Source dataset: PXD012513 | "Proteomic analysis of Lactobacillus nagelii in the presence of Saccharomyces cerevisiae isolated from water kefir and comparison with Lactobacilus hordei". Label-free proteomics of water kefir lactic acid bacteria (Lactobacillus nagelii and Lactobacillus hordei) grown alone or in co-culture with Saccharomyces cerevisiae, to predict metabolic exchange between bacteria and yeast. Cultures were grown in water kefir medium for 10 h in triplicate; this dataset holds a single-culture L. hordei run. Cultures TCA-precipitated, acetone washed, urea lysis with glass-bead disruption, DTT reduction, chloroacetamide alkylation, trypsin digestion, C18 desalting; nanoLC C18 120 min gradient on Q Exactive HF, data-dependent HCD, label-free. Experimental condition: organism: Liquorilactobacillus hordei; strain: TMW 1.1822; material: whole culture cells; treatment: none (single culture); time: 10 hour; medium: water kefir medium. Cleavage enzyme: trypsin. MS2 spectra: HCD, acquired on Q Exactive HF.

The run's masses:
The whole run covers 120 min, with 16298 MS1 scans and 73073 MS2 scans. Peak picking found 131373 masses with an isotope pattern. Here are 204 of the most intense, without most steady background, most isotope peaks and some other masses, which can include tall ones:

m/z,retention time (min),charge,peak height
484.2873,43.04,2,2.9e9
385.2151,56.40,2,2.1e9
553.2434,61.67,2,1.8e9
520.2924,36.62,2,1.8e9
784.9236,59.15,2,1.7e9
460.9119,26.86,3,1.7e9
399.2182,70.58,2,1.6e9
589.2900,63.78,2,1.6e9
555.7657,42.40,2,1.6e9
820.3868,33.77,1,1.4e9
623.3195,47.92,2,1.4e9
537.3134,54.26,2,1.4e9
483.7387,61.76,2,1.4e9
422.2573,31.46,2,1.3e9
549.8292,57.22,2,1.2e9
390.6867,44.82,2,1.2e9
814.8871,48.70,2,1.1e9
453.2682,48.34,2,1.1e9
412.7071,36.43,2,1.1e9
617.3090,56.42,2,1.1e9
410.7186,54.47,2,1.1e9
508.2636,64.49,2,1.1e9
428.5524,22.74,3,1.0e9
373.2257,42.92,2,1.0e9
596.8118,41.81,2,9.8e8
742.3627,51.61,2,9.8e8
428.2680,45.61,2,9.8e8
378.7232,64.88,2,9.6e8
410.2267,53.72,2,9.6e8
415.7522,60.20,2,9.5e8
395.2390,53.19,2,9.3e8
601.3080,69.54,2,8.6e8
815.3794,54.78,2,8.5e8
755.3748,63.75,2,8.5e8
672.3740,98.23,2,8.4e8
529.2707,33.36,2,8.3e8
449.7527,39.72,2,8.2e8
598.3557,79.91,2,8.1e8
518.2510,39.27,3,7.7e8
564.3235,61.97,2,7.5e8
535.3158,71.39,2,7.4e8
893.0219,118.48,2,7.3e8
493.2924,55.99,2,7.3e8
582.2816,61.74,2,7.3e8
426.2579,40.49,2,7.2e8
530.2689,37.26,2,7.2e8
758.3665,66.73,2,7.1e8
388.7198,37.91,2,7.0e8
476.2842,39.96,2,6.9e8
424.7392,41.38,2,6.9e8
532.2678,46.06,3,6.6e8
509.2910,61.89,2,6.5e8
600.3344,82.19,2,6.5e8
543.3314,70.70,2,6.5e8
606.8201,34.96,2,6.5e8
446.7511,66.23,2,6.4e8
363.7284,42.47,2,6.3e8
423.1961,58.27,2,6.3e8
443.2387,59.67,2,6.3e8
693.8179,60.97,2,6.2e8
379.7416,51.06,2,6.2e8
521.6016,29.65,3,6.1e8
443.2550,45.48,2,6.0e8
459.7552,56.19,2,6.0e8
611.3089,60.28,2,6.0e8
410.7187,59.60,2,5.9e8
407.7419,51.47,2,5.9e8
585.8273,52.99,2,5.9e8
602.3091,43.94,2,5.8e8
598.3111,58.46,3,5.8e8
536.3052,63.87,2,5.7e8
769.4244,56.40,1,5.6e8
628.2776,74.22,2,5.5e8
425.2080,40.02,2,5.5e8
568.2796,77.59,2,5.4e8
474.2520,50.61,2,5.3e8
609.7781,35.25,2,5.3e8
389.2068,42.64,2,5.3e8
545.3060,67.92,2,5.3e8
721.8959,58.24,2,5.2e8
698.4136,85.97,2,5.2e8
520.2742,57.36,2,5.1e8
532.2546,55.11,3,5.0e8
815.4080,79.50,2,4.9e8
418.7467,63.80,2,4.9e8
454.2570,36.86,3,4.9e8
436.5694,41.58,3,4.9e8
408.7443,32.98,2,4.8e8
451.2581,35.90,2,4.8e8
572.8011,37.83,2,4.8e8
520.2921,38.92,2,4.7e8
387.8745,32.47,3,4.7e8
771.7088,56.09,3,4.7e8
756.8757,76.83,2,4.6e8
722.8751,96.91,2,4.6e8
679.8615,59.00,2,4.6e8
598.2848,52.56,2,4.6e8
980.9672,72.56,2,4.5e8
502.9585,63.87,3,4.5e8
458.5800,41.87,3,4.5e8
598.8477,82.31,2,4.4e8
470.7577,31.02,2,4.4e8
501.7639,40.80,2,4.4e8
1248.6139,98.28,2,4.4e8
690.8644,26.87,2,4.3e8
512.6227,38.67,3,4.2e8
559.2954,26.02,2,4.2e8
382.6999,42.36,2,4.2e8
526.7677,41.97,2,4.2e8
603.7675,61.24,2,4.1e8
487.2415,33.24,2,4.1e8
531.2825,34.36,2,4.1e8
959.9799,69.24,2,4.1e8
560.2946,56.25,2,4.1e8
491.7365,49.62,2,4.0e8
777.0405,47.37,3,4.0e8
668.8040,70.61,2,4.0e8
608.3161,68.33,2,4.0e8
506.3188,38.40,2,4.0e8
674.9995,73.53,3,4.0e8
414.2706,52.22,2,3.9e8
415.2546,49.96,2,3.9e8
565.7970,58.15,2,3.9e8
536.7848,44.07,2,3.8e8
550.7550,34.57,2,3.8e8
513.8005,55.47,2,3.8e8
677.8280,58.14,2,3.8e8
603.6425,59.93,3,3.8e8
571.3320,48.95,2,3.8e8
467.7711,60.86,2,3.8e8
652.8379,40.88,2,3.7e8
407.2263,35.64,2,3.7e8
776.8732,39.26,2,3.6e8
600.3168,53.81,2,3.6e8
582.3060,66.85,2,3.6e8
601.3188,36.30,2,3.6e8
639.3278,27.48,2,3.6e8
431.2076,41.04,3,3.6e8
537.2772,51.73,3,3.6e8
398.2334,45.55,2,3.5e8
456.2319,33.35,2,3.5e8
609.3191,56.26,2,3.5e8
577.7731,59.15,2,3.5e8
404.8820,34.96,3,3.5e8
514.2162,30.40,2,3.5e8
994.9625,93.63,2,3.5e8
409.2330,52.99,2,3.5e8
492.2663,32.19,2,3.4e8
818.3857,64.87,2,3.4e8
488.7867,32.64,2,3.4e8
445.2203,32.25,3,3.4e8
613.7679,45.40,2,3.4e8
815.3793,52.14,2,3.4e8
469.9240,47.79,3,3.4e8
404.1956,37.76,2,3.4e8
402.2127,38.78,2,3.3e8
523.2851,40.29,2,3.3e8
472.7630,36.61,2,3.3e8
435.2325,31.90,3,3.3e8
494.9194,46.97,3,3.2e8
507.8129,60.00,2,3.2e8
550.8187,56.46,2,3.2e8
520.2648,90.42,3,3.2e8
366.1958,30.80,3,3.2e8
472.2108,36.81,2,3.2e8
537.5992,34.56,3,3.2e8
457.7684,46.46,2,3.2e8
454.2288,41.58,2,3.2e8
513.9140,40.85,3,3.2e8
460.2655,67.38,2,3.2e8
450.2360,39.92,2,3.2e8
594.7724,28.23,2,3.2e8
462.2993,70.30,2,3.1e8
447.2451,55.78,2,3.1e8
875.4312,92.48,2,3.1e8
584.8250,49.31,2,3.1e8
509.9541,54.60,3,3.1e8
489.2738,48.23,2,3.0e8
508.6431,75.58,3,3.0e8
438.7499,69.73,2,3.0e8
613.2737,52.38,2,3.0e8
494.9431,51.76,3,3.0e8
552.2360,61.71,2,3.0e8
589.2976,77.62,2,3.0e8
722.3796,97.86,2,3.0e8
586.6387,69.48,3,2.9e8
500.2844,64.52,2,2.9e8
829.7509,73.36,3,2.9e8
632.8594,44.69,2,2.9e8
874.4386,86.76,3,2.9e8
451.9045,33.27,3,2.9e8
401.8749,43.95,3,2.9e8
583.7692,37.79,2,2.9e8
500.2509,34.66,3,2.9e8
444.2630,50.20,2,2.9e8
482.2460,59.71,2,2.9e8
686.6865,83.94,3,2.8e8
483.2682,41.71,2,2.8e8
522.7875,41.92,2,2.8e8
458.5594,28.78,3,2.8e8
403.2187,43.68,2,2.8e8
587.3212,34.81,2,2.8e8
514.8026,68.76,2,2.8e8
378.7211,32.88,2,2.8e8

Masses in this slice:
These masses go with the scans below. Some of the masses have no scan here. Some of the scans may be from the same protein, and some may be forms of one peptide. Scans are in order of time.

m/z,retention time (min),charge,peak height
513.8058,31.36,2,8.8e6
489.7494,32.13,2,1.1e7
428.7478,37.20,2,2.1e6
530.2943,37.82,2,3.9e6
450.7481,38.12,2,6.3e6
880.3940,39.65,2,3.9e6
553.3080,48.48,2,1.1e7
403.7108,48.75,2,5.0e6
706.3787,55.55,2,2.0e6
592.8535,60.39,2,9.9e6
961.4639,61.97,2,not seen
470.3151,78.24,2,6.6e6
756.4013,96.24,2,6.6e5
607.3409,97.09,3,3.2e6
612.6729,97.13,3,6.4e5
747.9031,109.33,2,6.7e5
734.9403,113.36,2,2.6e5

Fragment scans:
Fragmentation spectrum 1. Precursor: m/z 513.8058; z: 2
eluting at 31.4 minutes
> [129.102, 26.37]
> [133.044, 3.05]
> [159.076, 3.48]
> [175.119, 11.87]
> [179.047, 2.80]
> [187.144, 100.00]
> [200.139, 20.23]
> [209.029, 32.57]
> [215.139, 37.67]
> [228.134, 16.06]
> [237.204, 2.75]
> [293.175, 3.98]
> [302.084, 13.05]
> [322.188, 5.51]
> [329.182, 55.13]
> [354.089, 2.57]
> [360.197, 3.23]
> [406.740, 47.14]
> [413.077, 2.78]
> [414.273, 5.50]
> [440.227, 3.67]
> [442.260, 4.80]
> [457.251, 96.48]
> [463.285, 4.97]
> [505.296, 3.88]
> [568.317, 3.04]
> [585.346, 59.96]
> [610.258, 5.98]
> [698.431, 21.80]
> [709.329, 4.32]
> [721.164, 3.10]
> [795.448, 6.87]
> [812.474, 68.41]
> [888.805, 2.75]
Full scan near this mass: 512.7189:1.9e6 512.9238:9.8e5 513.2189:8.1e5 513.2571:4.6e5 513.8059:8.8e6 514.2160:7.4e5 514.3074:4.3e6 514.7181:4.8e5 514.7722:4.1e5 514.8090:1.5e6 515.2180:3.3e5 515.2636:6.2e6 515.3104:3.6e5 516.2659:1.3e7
Candidate: TINIKPANR (99%)
From: 3-phosphoshikimate 1-carboxyvinyltransferase (aroA, A0A3S6QLM9, Liquorilactobacillus hordei)
What each peak is:
175.119,y1
187.144,a2
200.139,internal IN-CO
215.139,b2
228.134,internal IN
293.175,y5++
329.182,b3
360.197,y3
406.740,y7++
440.227,y4-NH3
457.251,y4
463.285,y8++
505.296,prec-NH3++
568.317,y5-NH3
585.346,y5
698.431,y6
795.448,y7-NH3
812.474,y7

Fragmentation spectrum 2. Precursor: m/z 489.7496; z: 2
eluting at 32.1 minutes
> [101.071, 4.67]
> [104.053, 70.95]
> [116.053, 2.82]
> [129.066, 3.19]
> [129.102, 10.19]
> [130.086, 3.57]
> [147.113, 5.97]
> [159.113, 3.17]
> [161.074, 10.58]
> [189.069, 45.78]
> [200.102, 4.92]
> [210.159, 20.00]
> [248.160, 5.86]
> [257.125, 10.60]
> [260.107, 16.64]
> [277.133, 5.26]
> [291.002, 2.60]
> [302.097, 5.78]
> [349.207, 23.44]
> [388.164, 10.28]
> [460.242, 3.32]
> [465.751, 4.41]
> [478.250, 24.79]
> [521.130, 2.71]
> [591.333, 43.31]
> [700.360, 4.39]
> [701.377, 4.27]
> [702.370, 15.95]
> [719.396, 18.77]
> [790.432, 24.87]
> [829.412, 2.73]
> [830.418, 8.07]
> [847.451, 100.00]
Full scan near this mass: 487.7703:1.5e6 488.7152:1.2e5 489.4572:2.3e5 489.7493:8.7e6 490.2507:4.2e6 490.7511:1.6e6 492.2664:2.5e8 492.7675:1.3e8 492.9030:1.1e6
Candidate: MGAQIETTK (99%)
From: 3-phosphoshikimate 1-carboxyvinyltransferase (aroA, A0A3S6QLM9, Liquorilactobacillus hordei)
What each peak is:
101.071,immonium Q
104.053,immonium M
129.066,internal GA
129.102,y1-H2O
130.086,y1-NH3
147.113,y1
161.074,a2
189.069,b2
200.102,internal AQ
248.160,y2
257.125,internal GAQ
260.107,b3
349.207,y3
388.164,b4
460.242,y4-H2O
478.250,y4
591.333,y5
701.377,y6-H2O
702.370,y6-NH3
719.396,y6
790.432,y7
830.418,y8-NH3
847.451,y8

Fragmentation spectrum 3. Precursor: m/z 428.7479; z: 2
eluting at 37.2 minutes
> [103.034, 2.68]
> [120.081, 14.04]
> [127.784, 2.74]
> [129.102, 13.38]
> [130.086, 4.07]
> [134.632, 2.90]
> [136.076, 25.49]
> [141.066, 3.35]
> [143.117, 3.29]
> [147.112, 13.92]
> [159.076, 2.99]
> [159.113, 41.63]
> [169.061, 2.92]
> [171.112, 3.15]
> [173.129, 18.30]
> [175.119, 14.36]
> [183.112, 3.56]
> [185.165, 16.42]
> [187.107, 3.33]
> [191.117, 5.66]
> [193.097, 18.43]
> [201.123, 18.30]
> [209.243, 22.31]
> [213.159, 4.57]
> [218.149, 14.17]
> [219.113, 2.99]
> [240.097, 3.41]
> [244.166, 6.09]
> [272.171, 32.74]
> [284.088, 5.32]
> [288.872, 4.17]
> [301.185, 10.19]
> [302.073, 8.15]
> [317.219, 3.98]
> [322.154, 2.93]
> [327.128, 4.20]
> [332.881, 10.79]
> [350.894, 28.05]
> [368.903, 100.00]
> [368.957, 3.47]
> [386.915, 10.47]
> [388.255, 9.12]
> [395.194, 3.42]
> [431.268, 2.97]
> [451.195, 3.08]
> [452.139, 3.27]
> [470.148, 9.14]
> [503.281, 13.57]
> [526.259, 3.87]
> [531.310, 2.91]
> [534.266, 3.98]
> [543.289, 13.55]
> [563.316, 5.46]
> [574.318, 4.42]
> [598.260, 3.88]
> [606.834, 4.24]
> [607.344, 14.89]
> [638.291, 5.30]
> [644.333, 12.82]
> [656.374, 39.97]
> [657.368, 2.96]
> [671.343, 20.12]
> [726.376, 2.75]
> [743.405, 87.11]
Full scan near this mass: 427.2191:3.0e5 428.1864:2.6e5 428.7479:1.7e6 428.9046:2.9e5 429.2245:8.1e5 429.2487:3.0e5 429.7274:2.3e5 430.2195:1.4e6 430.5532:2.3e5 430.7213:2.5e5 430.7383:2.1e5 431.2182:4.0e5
Candidate: ISLNQGPK (99%)
From: Protein-glutamate methylesterase/protein-glutamine glutaminase (cheB, A0A0A7RL94, Liquorilactobacillus hordei)
What each peak is:
129.102,y1-H2O
130.086,y1-NH3
147.112,y1
173.129,a2
183.112,b2-H2O
201.123,b2
244.166,y2
301.185,y3
526.259,y5-NH3
543.289,y5
656.374,y6
726.376,y7-NH3
743.405,y7

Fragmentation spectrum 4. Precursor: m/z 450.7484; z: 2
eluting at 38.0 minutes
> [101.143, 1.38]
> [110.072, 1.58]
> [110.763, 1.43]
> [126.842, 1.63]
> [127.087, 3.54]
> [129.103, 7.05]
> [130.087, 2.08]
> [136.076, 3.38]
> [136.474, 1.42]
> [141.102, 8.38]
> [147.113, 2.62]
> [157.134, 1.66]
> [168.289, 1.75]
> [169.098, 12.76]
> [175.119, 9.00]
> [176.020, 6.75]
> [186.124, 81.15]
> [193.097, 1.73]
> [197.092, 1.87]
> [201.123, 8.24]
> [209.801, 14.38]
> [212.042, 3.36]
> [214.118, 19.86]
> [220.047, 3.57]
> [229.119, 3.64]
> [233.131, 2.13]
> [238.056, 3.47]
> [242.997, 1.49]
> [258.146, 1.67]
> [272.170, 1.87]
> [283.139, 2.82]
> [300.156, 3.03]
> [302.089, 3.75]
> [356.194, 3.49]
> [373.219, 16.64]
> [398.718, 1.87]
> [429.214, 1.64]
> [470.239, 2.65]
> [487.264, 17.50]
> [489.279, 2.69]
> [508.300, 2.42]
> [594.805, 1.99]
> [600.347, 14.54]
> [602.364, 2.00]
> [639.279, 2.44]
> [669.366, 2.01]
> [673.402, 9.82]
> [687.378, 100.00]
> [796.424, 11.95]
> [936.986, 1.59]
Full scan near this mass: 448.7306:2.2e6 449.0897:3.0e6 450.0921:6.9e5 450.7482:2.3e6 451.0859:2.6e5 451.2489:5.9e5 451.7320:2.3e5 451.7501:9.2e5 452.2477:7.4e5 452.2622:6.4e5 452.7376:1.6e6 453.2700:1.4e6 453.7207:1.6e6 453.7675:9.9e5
Candidate: NVSLNPTR (99%)
From: 3-phosphoshikimate 1-carboxyvinyltransferase (aroA, A0A3S6QLM9, Liquorilactobacillus hordei)
What each peak is:
175.119,y1
186.124,a2
197.092,b2-NH3
201.123,internal SL
214.118,b2
283.139,b3-H2O
356.194,y3-NH3
373.219,y3
470.239,y4-NH3
487.264,y4
600.347,y5
669.366,y6-H2O
687.378,y6

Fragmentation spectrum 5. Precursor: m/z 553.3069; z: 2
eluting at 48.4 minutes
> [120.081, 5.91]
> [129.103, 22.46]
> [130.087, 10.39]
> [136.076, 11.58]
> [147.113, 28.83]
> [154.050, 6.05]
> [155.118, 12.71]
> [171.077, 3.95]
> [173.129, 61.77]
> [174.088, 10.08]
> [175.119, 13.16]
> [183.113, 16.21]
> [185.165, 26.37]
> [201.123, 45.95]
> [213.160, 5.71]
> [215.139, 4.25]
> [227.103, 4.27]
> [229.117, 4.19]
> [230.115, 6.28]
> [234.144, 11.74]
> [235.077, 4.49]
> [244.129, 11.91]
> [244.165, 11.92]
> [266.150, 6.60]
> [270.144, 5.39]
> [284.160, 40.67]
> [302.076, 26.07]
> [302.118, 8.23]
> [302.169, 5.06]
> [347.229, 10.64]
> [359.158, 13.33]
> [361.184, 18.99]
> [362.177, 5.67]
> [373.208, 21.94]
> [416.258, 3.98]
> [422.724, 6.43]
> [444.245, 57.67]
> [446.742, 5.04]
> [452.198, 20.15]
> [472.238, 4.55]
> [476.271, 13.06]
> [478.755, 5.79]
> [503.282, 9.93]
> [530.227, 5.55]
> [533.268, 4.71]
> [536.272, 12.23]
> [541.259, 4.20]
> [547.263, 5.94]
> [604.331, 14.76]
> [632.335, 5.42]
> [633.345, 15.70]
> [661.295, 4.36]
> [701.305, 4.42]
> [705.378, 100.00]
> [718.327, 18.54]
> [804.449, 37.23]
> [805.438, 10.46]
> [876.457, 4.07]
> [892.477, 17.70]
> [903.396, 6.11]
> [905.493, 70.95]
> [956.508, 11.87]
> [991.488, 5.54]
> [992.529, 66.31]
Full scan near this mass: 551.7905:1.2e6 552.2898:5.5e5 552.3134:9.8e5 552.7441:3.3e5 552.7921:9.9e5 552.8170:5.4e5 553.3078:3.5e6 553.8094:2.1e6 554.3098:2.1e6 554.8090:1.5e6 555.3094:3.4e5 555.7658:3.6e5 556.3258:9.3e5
Candidate: ISTVTQELSK (99%)
From: 3-phosphoshikimate 1-carboxyvinyltransferase (aroA, A0A3S6QLM9, Liquorilactobacillus hordei)
What each peak is:
129.103,y1-H2O
130.087,y1-NH3
147.113,y1
173.129,a2
183.113,b2-H2O
201.123,b2
230.115,internal TQ
234.144,y2
284.160,b3-H2O
302.169,b3
347.229,y3
359.158,internal TQE
444.245,y8-H2O++
472.238,internal TQEL
476.271,y4
604.331,y5
705.378,y6
804.449,y7
905.493,y8
992.529,y9

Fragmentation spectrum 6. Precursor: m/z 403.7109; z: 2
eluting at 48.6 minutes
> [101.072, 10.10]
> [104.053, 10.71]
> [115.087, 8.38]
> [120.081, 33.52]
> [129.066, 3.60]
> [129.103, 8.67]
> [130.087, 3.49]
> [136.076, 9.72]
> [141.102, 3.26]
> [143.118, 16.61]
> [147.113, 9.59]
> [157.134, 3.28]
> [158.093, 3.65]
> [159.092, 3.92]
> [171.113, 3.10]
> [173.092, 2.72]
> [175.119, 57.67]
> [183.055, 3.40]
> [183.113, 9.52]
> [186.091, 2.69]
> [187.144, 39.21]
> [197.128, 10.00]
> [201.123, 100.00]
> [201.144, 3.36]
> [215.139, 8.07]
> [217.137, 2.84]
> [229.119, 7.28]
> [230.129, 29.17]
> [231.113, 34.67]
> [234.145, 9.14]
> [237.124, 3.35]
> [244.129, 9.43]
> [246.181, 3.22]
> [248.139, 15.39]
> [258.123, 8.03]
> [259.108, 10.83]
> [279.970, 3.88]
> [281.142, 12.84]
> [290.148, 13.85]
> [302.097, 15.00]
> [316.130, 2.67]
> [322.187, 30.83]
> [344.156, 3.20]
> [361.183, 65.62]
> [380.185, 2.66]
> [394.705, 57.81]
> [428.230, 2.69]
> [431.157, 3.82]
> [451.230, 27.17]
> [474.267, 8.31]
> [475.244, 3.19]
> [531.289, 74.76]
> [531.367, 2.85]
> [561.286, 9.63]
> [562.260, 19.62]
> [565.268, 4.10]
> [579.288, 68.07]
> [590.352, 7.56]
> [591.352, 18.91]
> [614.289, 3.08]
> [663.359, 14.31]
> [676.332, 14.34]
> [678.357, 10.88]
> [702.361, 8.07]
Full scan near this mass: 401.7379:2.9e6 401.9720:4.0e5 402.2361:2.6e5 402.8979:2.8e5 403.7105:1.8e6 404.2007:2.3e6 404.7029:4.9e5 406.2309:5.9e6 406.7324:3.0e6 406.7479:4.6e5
Candidate: QFGLADR (99%)
From: EbsC protein (BSQ49_03845, A0A3S6QSX9, Liquorilactobacillus hordei)
What each peak is:
101.072,a1
120.081,immonium F
158.093,y1-NH3
175.119,y1
248.139,a2
258.123,b2-H2O
259.108,b2-NH3
290.148,y2
316.130,b3-NH3
344.156,y3-NH3
361.183,y3
394.705,prec-H2O++
428.230,b4-H2O
474.267,y4
531.289,y5
614.289,b6-H2O
678.357,y6

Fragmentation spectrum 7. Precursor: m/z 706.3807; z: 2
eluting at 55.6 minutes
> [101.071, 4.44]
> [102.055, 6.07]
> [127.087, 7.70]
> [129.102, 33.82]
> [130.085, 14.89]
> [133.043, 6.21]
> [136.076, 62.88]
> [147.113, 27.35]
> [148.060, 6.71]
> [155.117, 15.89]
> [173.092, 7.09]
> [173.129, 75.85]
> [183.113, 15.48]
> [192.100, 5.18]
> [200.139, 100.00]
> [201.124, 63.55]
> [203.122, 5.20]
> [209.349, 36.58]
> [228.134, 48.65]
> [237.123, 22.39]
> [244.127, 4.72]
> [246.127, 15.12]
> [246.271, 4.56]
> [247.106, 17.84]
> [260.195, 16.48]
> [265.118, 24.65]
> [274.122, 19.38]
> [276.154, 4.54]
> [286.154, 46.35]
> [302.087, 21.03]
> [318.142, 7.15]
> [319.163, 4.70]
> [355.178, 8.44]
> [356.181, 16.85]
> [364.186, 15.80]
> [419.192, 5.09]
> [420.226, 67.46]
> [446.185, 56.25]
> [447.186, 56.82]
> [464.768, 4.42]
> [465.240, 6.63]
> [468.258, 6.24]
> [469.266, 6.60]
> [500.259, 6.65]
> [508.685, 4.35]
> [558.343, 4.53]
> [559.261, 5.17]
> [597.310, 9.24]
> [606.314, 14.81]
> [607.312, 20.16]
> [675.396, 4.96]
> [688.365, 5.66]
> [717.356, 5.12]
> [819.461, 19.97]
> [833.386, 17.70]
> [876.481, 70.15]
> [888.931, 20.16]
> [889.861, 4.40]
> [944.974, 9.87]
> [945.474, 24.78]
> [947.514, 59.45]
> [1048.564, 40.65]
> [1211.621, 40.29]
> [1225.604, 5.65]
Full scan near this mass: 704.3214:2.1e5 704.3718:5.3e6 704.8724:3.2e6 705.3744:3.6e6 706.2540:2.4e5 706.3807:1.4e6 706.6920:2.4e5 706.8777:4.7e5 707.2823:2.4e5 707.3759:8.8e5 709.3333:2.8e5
Candidate: TVYTAGGSLNSTIK (90%)
From: EbsC protein (BSQ49_03845, A0A3S6QSX9, Liquorilactobacillus hordei)
What each peak is:
129.102,y1-H2O
130.085,y1-NH3
136.076,immonium Y
147.113,y1
173.129,a2
183.113,b2-H2O
201.124,b2
260.195,y2
364.186,b3
465.240,b4
597.310,y12-H2O++
606.314,y12++
675.396,y6
819.461,y8
876.481,y9
947.514,y10
1048.564,y11
1211.621,y12

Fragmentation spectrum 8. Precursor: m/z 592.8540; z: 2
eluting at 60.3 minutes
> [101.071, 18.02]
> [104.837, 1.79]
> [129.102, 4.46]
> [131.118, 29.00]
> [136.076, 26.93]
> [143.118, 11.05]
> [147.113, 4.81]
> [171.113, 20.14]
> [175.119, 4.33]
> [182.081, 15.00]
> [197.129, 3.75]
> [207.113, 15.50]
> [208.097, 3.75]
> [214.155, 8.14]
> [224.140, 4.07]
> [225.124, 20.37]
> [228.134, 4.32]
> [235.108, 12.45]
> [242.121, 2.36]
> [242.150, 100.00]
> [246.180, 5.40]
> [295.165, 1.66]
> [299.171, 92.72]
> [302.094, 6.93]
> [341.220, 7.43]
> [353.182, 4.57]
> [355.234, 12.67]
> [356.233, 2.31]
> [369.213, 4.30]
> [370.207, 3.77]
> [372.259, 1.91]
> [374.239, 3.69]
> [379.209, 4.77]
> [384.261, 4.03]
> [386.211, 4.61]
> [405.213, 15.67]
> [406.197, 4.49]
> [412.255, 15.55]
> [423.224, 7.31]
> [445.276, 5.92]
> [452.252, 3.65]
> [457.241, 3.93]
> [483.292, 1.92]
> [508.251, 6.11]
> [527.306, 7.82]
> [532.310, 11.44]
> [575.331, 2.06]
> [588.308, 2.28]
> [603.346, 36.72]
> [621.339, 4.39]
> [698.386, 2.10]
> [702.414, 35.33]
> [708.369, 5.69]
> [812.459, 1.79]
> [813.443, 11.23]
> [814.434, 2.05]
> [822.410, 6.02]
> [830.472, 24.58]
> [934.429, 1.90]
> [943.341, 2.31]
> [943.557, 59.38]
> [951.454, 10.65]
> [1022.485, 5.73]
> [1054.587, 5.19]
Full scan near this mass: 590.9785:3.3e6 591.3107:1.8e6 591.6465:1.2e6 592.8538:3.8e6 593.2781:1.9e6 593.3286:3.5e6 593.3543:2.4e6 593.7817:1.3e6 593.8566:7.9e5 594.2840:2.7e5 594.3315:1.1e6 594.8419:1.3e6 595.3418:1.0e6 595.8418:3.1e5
Candidate: LQLQVASAQVK (99%)
From: 3-phosphoshikimate 1-carboxyvinyltransferase (aroA, A0A3S6QLM9, Liquorilactobacillus hordei)
What each peak is:
101.071,immonium Q
129.102,y1-H2O
143.118,internal VA-CO
147.113,y1
171.113,internal VA
214.155,a2
224.140,b2-H2O
225.124,b2-NH3
228.134,internal QV
242.150,b2
246.180,y2
299.171,internal QVA
341.220,internal LQV
355.234,b3
370.207,internal QLQ
374.239,y3
412.255,internal LQVA
445.276,y4
483.292,b4
527.306,y10-H2O++
532.310,y5
603.346,y6
702.414,y7
812.459,y8-H2O
813.443,y8-NH3
830.472,y8
943.557,y9
1054.587,y10-NH3
Looks chimeric with: YAENSLEGFR, 2+, precursor 593.28. Ions: y1 175.119, b2 235.108, y3 379.209, y4 508.251, y5 621.339, y6 708.369, y7 822.410, y8 951.454, y9 1022.485

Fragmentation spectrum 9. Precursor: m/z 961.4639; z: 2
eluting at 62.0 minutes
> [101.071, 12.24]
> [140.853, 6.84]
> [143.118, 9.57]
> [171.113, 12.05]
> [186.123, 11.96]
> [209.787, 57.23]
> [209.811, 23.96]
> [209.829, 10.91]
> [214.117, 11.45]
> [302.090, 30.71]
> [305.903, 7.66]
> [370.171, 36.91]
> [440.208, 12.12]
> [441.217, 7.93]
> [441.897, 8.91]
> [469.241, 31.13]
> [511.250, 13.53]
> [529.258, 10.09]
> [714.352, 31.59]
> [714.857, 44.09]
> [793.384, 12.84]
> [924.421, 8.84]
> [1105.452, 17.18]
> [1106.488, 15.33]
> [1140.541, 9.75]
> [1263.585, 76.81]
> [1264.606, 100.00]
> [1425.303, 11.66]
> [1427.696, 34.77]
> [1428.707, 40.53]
Candidate: GLEASAQPLEMGNSGTTTR via the M+2 peak (90%)
From: 3-phosphoshikimate 1-carboxyvinyltransferase (aroA, A0A3S6QLM9, Liquorilactobacillus hordei)
What each peak is:
101.071,immonium Q
143.118,a2
171.113,b2
440.208,b5-H2O
511.250,b6-H2O
529.258,b6
793.384,y8
924.421,y9
1263.585,y12

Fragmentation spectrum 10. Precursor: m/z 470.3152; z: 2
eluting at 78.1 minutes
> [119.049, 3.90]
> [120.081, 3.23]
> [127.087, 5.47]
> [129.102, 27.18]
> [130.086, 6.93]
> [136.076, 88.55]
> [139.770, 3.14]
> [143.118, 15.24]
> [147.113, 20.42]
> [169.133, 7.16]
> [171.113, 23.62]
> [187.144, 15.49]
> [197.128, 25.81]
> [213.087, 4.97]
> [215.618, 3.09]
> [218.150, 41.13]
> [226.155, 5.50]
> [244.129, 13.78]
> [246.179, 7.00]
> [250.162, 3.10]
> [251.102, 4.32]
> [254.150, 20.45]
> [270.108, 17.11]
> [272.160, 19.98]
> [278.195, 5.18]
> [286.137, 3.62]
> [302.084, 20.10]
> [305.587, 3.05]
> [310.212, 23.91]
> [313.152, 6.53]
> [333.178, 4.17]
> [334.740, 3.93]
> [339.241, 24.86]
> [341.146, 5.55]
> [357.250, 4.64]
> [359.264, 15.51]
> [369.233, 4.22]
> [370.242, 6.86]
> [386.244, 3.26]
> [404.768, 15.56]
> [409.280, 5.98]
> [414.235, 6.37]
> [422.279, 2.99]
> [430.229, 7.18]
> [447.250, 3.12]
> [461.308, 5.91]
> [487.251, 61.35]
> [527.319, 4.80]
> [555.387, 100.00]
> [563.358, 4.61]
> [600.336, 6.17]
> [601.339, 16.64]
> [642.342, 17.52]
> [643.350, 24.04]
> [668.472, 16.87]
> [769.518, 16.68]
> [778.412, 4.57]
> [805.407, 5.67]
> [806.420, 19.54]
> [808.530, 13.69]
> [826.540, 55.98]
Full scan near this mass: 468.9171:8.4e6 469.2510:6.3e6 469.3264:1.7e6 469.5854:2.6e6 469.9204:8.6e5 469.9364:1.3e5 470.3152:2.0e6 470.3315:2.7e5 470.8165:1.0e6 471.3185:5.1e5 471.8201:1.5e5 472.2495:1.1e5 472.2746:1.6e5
Candidate: LGTLPVIVK (99%)
From: 3-phosphoshikimate 1-carboxyvinyltransferase (aroA, A0A3S6QLM9, Liquorilactobacillus hordei)
What each peak is:
129.102,y1-H2O
130.086,y1-NH3
143.118,a2
147.113,y1
171.113,b2
246.179,y2
254.150,b3-H2O
272.160,b3
278.195,y5++
310.212,internal LPV
334.740,y6++
359.264,y3
404.768,y8-H2O++
409.280,internal PVIV
461.308,prec-H2O++
555.387,y5
563.358,b6-H2O
668.472,y6
769.518,y7
808.530,y8-H2O
826.540,y8
Looks chimeric with: KDGILDYLGPDAK, 3+, precursor 468.92. Ions: y2 218.150, b2 244.129, y3 333.178, b4 414.235, y4 430.229, y5 487.251, b5 527.319, y6 600.336, b6 642.342, b7 805.407

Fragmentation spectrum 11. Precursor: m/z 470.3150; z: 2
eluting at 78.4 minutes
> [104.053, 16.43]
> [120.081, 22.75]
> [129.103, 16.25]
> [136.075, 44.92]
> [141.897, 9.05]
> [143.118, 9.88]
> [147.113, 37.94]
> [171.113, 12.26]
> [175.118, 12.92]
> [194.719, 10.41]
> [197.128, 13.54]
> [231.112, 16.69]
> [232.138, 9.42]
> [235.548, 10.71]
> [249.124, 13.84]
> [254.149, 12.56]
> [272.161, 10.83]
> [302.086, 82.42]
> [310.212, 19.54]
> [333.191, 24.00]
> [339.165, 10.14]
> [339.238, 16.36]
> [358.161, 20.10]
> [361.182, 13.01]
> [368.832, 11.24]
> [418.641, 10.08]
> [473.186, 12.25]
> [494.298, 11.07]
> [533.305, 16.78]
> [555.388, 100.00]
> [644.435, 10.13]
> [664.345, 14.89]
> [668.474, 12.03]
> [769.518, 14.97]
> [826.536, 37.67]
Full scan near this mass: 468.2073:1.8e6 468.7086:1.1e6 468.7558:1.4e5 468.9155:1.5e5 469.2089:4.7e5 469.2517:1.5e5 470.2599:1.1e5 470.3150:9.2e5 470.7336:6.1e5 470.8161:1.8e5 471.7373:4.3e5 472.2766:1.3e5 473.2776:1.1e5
Same precursor as scan 10 and at about the same time. Recurring here: scan 10's b2, b3, y1, y5, y6, y7 and y8.
Candidate: LGTLPVIVK (99%)
From: 3-phosphoshikimate 1-carboxyvinyltransferase (aroA, A0A3S6QLM9, Liquorilactobacillus hordei)
What each peak is:
129.103,y1-H2O
143.118,a2
147.113,y1
171.113,b2
254.149,b3-H2O
272.161,b3
310.212,internal LPV
555.388,y5
668.474,y6
769.518,y7
826.536,y8

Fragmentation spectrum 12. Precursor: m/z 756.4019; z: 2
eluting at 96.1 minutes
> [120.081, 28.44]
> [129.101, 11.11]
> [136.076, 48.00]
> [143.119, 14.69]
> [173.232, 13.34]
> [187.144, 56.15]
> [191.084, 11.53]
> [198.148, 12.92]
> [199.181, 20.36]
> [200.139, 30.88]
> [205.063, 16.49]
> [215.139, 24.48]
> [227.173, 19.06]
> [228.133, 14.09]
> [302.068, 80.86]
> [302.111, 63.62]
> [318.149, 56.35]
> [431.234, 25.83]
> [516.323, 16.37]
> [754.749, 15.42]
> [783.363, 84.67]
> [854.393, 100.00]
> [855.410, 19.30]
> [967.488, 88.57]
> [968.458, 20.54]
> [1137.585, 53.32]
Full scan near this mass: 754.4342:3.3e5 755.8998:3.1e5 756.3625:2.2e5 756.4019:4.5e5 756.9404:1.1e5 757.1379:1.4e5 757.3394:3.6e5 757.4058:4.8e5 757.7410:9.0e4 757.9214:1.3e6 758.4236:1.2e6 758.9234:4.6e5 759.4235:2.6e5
Candidate: LLM(ox)GLLAGTDFTSR via the M+1 peak (90%)
From: 3-phosphoshikimate 1-carboxyvinyltransferase (aroA, A0A3S6QLM9, Liquorilactobacillus hordei)
What each peak is:
120.081,immonium F
199.181,a2
205.063,internal M(ox)G
227.173,b2
318.149,internal LM(ox)G
431.234,b4
783.363,y7
854.393,y8
967.488,y9
1137.585,y11

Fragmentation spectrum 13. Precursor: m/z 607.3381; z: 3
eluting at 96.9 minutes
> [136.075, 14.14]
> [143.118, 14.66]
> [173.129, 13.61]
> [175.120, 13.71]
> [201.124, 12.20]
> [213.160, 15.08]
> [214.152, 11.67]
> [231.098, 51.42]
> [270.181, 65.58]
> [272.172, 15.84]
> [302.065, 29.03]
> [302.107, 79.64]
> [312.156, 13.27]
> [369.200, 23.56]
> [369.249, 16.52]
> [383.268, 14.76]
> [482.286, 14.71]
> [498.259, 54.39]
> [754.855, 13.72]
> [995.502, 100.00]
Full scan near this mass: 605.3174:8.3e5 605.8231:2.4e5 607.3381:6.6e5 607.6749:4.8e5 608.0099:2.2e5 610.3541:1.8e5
Candidate: LGVLVTELPDGMIIHGR (90%)
From: 3-phosphoshikimate 1-carboxyvinyltransferase (aroA, A0A3S6QLM9, Liquorilactobacillus hordei)
What each peak is:
143.118,a2
173.129,internal VT-CO
175.120,y1
201.124,internal VT
213.160,internal VL
231.098,internal TE
270.181,b3
369.200,y3
369.249,internal GVLV
383.268,b4
482.286,y4
498.259,y9++
995.502,y9

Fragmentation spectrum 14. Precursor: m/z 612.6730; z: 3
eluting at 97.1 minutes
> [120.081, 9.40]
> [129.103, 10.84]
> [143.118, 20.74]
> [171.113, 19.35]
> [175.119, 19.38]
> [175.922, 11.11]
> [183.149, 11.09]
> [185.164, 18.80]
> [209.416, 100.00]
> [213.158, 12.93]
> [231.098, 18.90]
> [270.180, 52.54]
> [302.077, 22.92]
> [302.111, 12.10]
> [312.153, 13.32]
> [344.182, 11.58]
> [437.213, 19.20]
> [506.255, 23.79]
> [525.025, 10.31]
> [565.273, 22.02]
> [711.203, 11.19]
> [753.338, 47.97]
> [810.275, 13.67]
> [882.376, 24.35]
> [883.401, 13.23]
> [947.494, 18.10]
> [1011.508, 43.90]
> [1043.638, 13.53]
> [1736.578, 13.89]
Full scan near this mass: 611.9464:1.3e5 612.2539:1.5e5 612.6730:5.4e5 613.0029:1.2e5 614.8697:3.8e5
Relative to scan 13, this peptide measures about 16.00 Da heavier. Shared peaks include that scan's b3 and y1. Shifted by that mass, divided by the ion's charge: scan 13's y9 to 1011.508, y9++ to 506.255.
Candidate: LGVLVTELPDGM(ox)IIHGR (80%)
From: 3-phosphoshikimate 1-carboxyvinyltransferase (aroA, A0A3S6QLM9, Liquorilactobacillus hordei), if the peptide is right
What each peak is:
143.118,a2
171.113,b2
175.119,y1
270.180,b3
344.182,internal TEL
506.255,y9++
1011.508,y9

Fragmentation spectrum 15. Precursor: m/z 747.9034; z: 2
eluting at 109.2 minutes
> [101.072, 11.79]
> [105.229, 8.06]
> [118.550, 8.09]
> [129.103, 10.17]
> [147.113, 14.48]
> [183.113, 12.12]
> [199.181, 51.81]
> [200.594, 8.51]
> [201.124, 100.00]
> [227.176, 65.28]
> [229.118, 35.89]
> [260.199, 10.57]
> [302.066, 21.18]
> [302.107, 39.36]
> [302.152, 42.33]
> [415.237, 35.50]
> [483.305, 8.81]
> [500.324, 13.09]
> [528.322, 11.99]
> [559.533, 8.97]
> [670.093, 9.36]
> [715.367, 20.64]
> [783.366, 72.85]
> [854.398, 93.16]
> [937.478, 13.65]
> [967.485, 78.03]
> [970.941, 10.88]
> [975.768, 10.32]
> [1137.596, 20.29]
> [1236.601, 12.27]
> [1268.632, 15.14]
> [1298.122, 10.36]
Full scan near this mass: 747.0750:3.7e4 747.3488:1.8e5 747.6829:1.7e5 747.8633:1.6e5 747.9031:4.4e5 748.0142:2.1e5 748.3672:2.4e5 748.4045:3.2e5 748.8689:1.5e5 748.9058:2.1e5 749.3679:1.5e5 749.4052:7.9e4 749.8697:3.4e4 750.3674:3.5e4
Candidate: LLMGLLAGTDFTSR (90%)
From: 3-phosphoshikimate 1-carboxyvinyltransferase (aroA, A0A3S6QLM9, Liquorilactobacillus hordei)
What each peak is:
199.181,a2
227.176,b2
302.152,internal LMG
415.237,b4
500.324,a5
528.322,b5
783.366,y7
854.398,y8
967.485,y9
1137.596,y11
1268.632,y12

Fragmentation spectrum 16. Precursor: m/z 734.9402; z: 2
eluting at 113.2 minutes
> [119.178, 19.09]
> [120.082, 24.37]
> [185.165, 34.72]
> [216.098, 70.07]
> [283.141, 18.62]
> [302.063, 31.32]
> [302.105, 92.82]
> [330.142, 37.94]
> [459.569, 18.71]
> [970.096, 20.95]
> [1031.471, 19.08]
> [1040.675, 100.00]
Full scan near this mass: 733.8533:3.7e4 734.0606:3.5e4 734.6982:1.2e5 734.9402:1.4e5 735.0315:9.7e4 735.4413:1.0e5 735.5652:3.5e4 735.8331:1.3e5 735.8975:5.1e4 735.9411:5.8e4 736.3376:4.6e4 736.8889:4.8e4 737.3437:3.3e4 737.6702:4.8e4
Candidate: TNNVPVIILSALSK (60%)
From: Protein-glutamate methylesterase/protein-glutamine glutaminase (cheB, A0A0A7RL94, Liquorilactobacillus hordei), if the peptide is right
What each peak is:
216.098,b2
330.142,b3
1040.675,y10

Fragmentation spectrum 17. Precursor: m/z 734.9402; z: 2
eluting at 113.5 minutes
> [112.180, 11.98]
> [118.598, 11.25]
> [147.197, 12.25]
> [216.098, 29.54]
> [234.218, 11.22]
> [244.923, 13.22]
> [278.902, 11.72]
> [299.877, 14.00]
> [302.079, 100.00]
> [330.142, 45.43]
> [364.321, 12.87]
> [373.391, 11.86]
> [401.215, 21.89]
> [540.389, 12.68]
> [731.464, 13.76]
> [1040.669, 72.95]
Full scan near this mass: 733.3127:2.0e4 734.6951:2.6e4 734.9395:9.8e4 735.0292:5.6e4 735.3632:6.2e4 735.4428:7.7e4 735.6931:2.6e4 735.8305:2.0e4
Candidate: TNNVPVIILSALSK (90%)
From: Protein-glutamate methylesterase/protein-glutamine glutaminase (cheB, A0A0A7RL94, Liquorilactobacillus hordei)
What each peak is:
216.098,b2
330.142,b3
731.464,y7
1040.669,y10

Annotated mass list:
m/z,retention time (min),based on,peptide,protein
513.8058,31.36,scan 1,TINIKPANR,aroA
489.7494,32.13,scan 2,MGAQIETTK,aroA
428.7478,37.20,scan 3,ISLNQGPK,cheB
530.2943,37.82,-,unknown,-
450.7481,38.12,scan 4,NVSLNPTR,aroA
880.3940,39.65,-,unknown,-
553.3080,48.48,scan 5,ISTVTQELSK,aroA
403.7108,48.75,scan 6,QFGLADR,EbsC protein (A0A3S6QSX9)
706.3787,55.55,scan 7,TVYTAGGSLNSTIK,EbsC protein (A0A3S6QSX9)
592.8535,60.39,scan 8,LQLQVASAQVK,aroA
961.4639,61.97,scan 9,GLEASAQPLEMGNSGTTTR via the M+2 peak,aroA
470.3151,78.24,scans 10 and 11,LGTLPVIVK,aroA
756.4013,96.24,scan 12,LLM(ox)GLLAGTDFTSR via the M+1 peak,aroA
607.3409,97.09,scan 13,LGVLVTELPDGMIIHGR,aroA
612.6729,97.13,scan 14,LGVLVTELPDGM(ox)IIHGR (uncertain),"aroA, if the peptide is right"
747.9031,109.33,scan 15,LLMGLLAGTDFTSR,aroA
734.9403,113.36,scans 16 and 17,TNNVPVIILSALSK,cheB

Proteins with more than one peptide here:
- Scans 1, 2, 4, 5, 8, 9, 10, 11, 12, 13 and 15: 9 peptides of 3-phosphoshikimate 1-carboxyvinyltransferase (aroA, A0A3S6QLM9, Liquorilactobacillus hordei). These scans cover residues 82-114, 136-153, 162-172, 217-225, 259-266 and 349-375 of its 435 residues. Scan 14 may belong here too.
- Scans 3 and 17: 2 peptides of Protein-glutamate methylesterase/protein-glutamine glutaminase (cheB, A0A0A7RL94, Liquorilactobacillus hordei). These scans cover residues 71-84 and 237-244 of its 334 residues. Scan 16 may belong here too.
- Scans 6 and 7: 2 peptides of EbsC protein (BSQ49_03845, A0A3S6QSX9, Liquorilactobacillus hordei). These scans cover residues 12-18 and 120-133 of its 159 residues.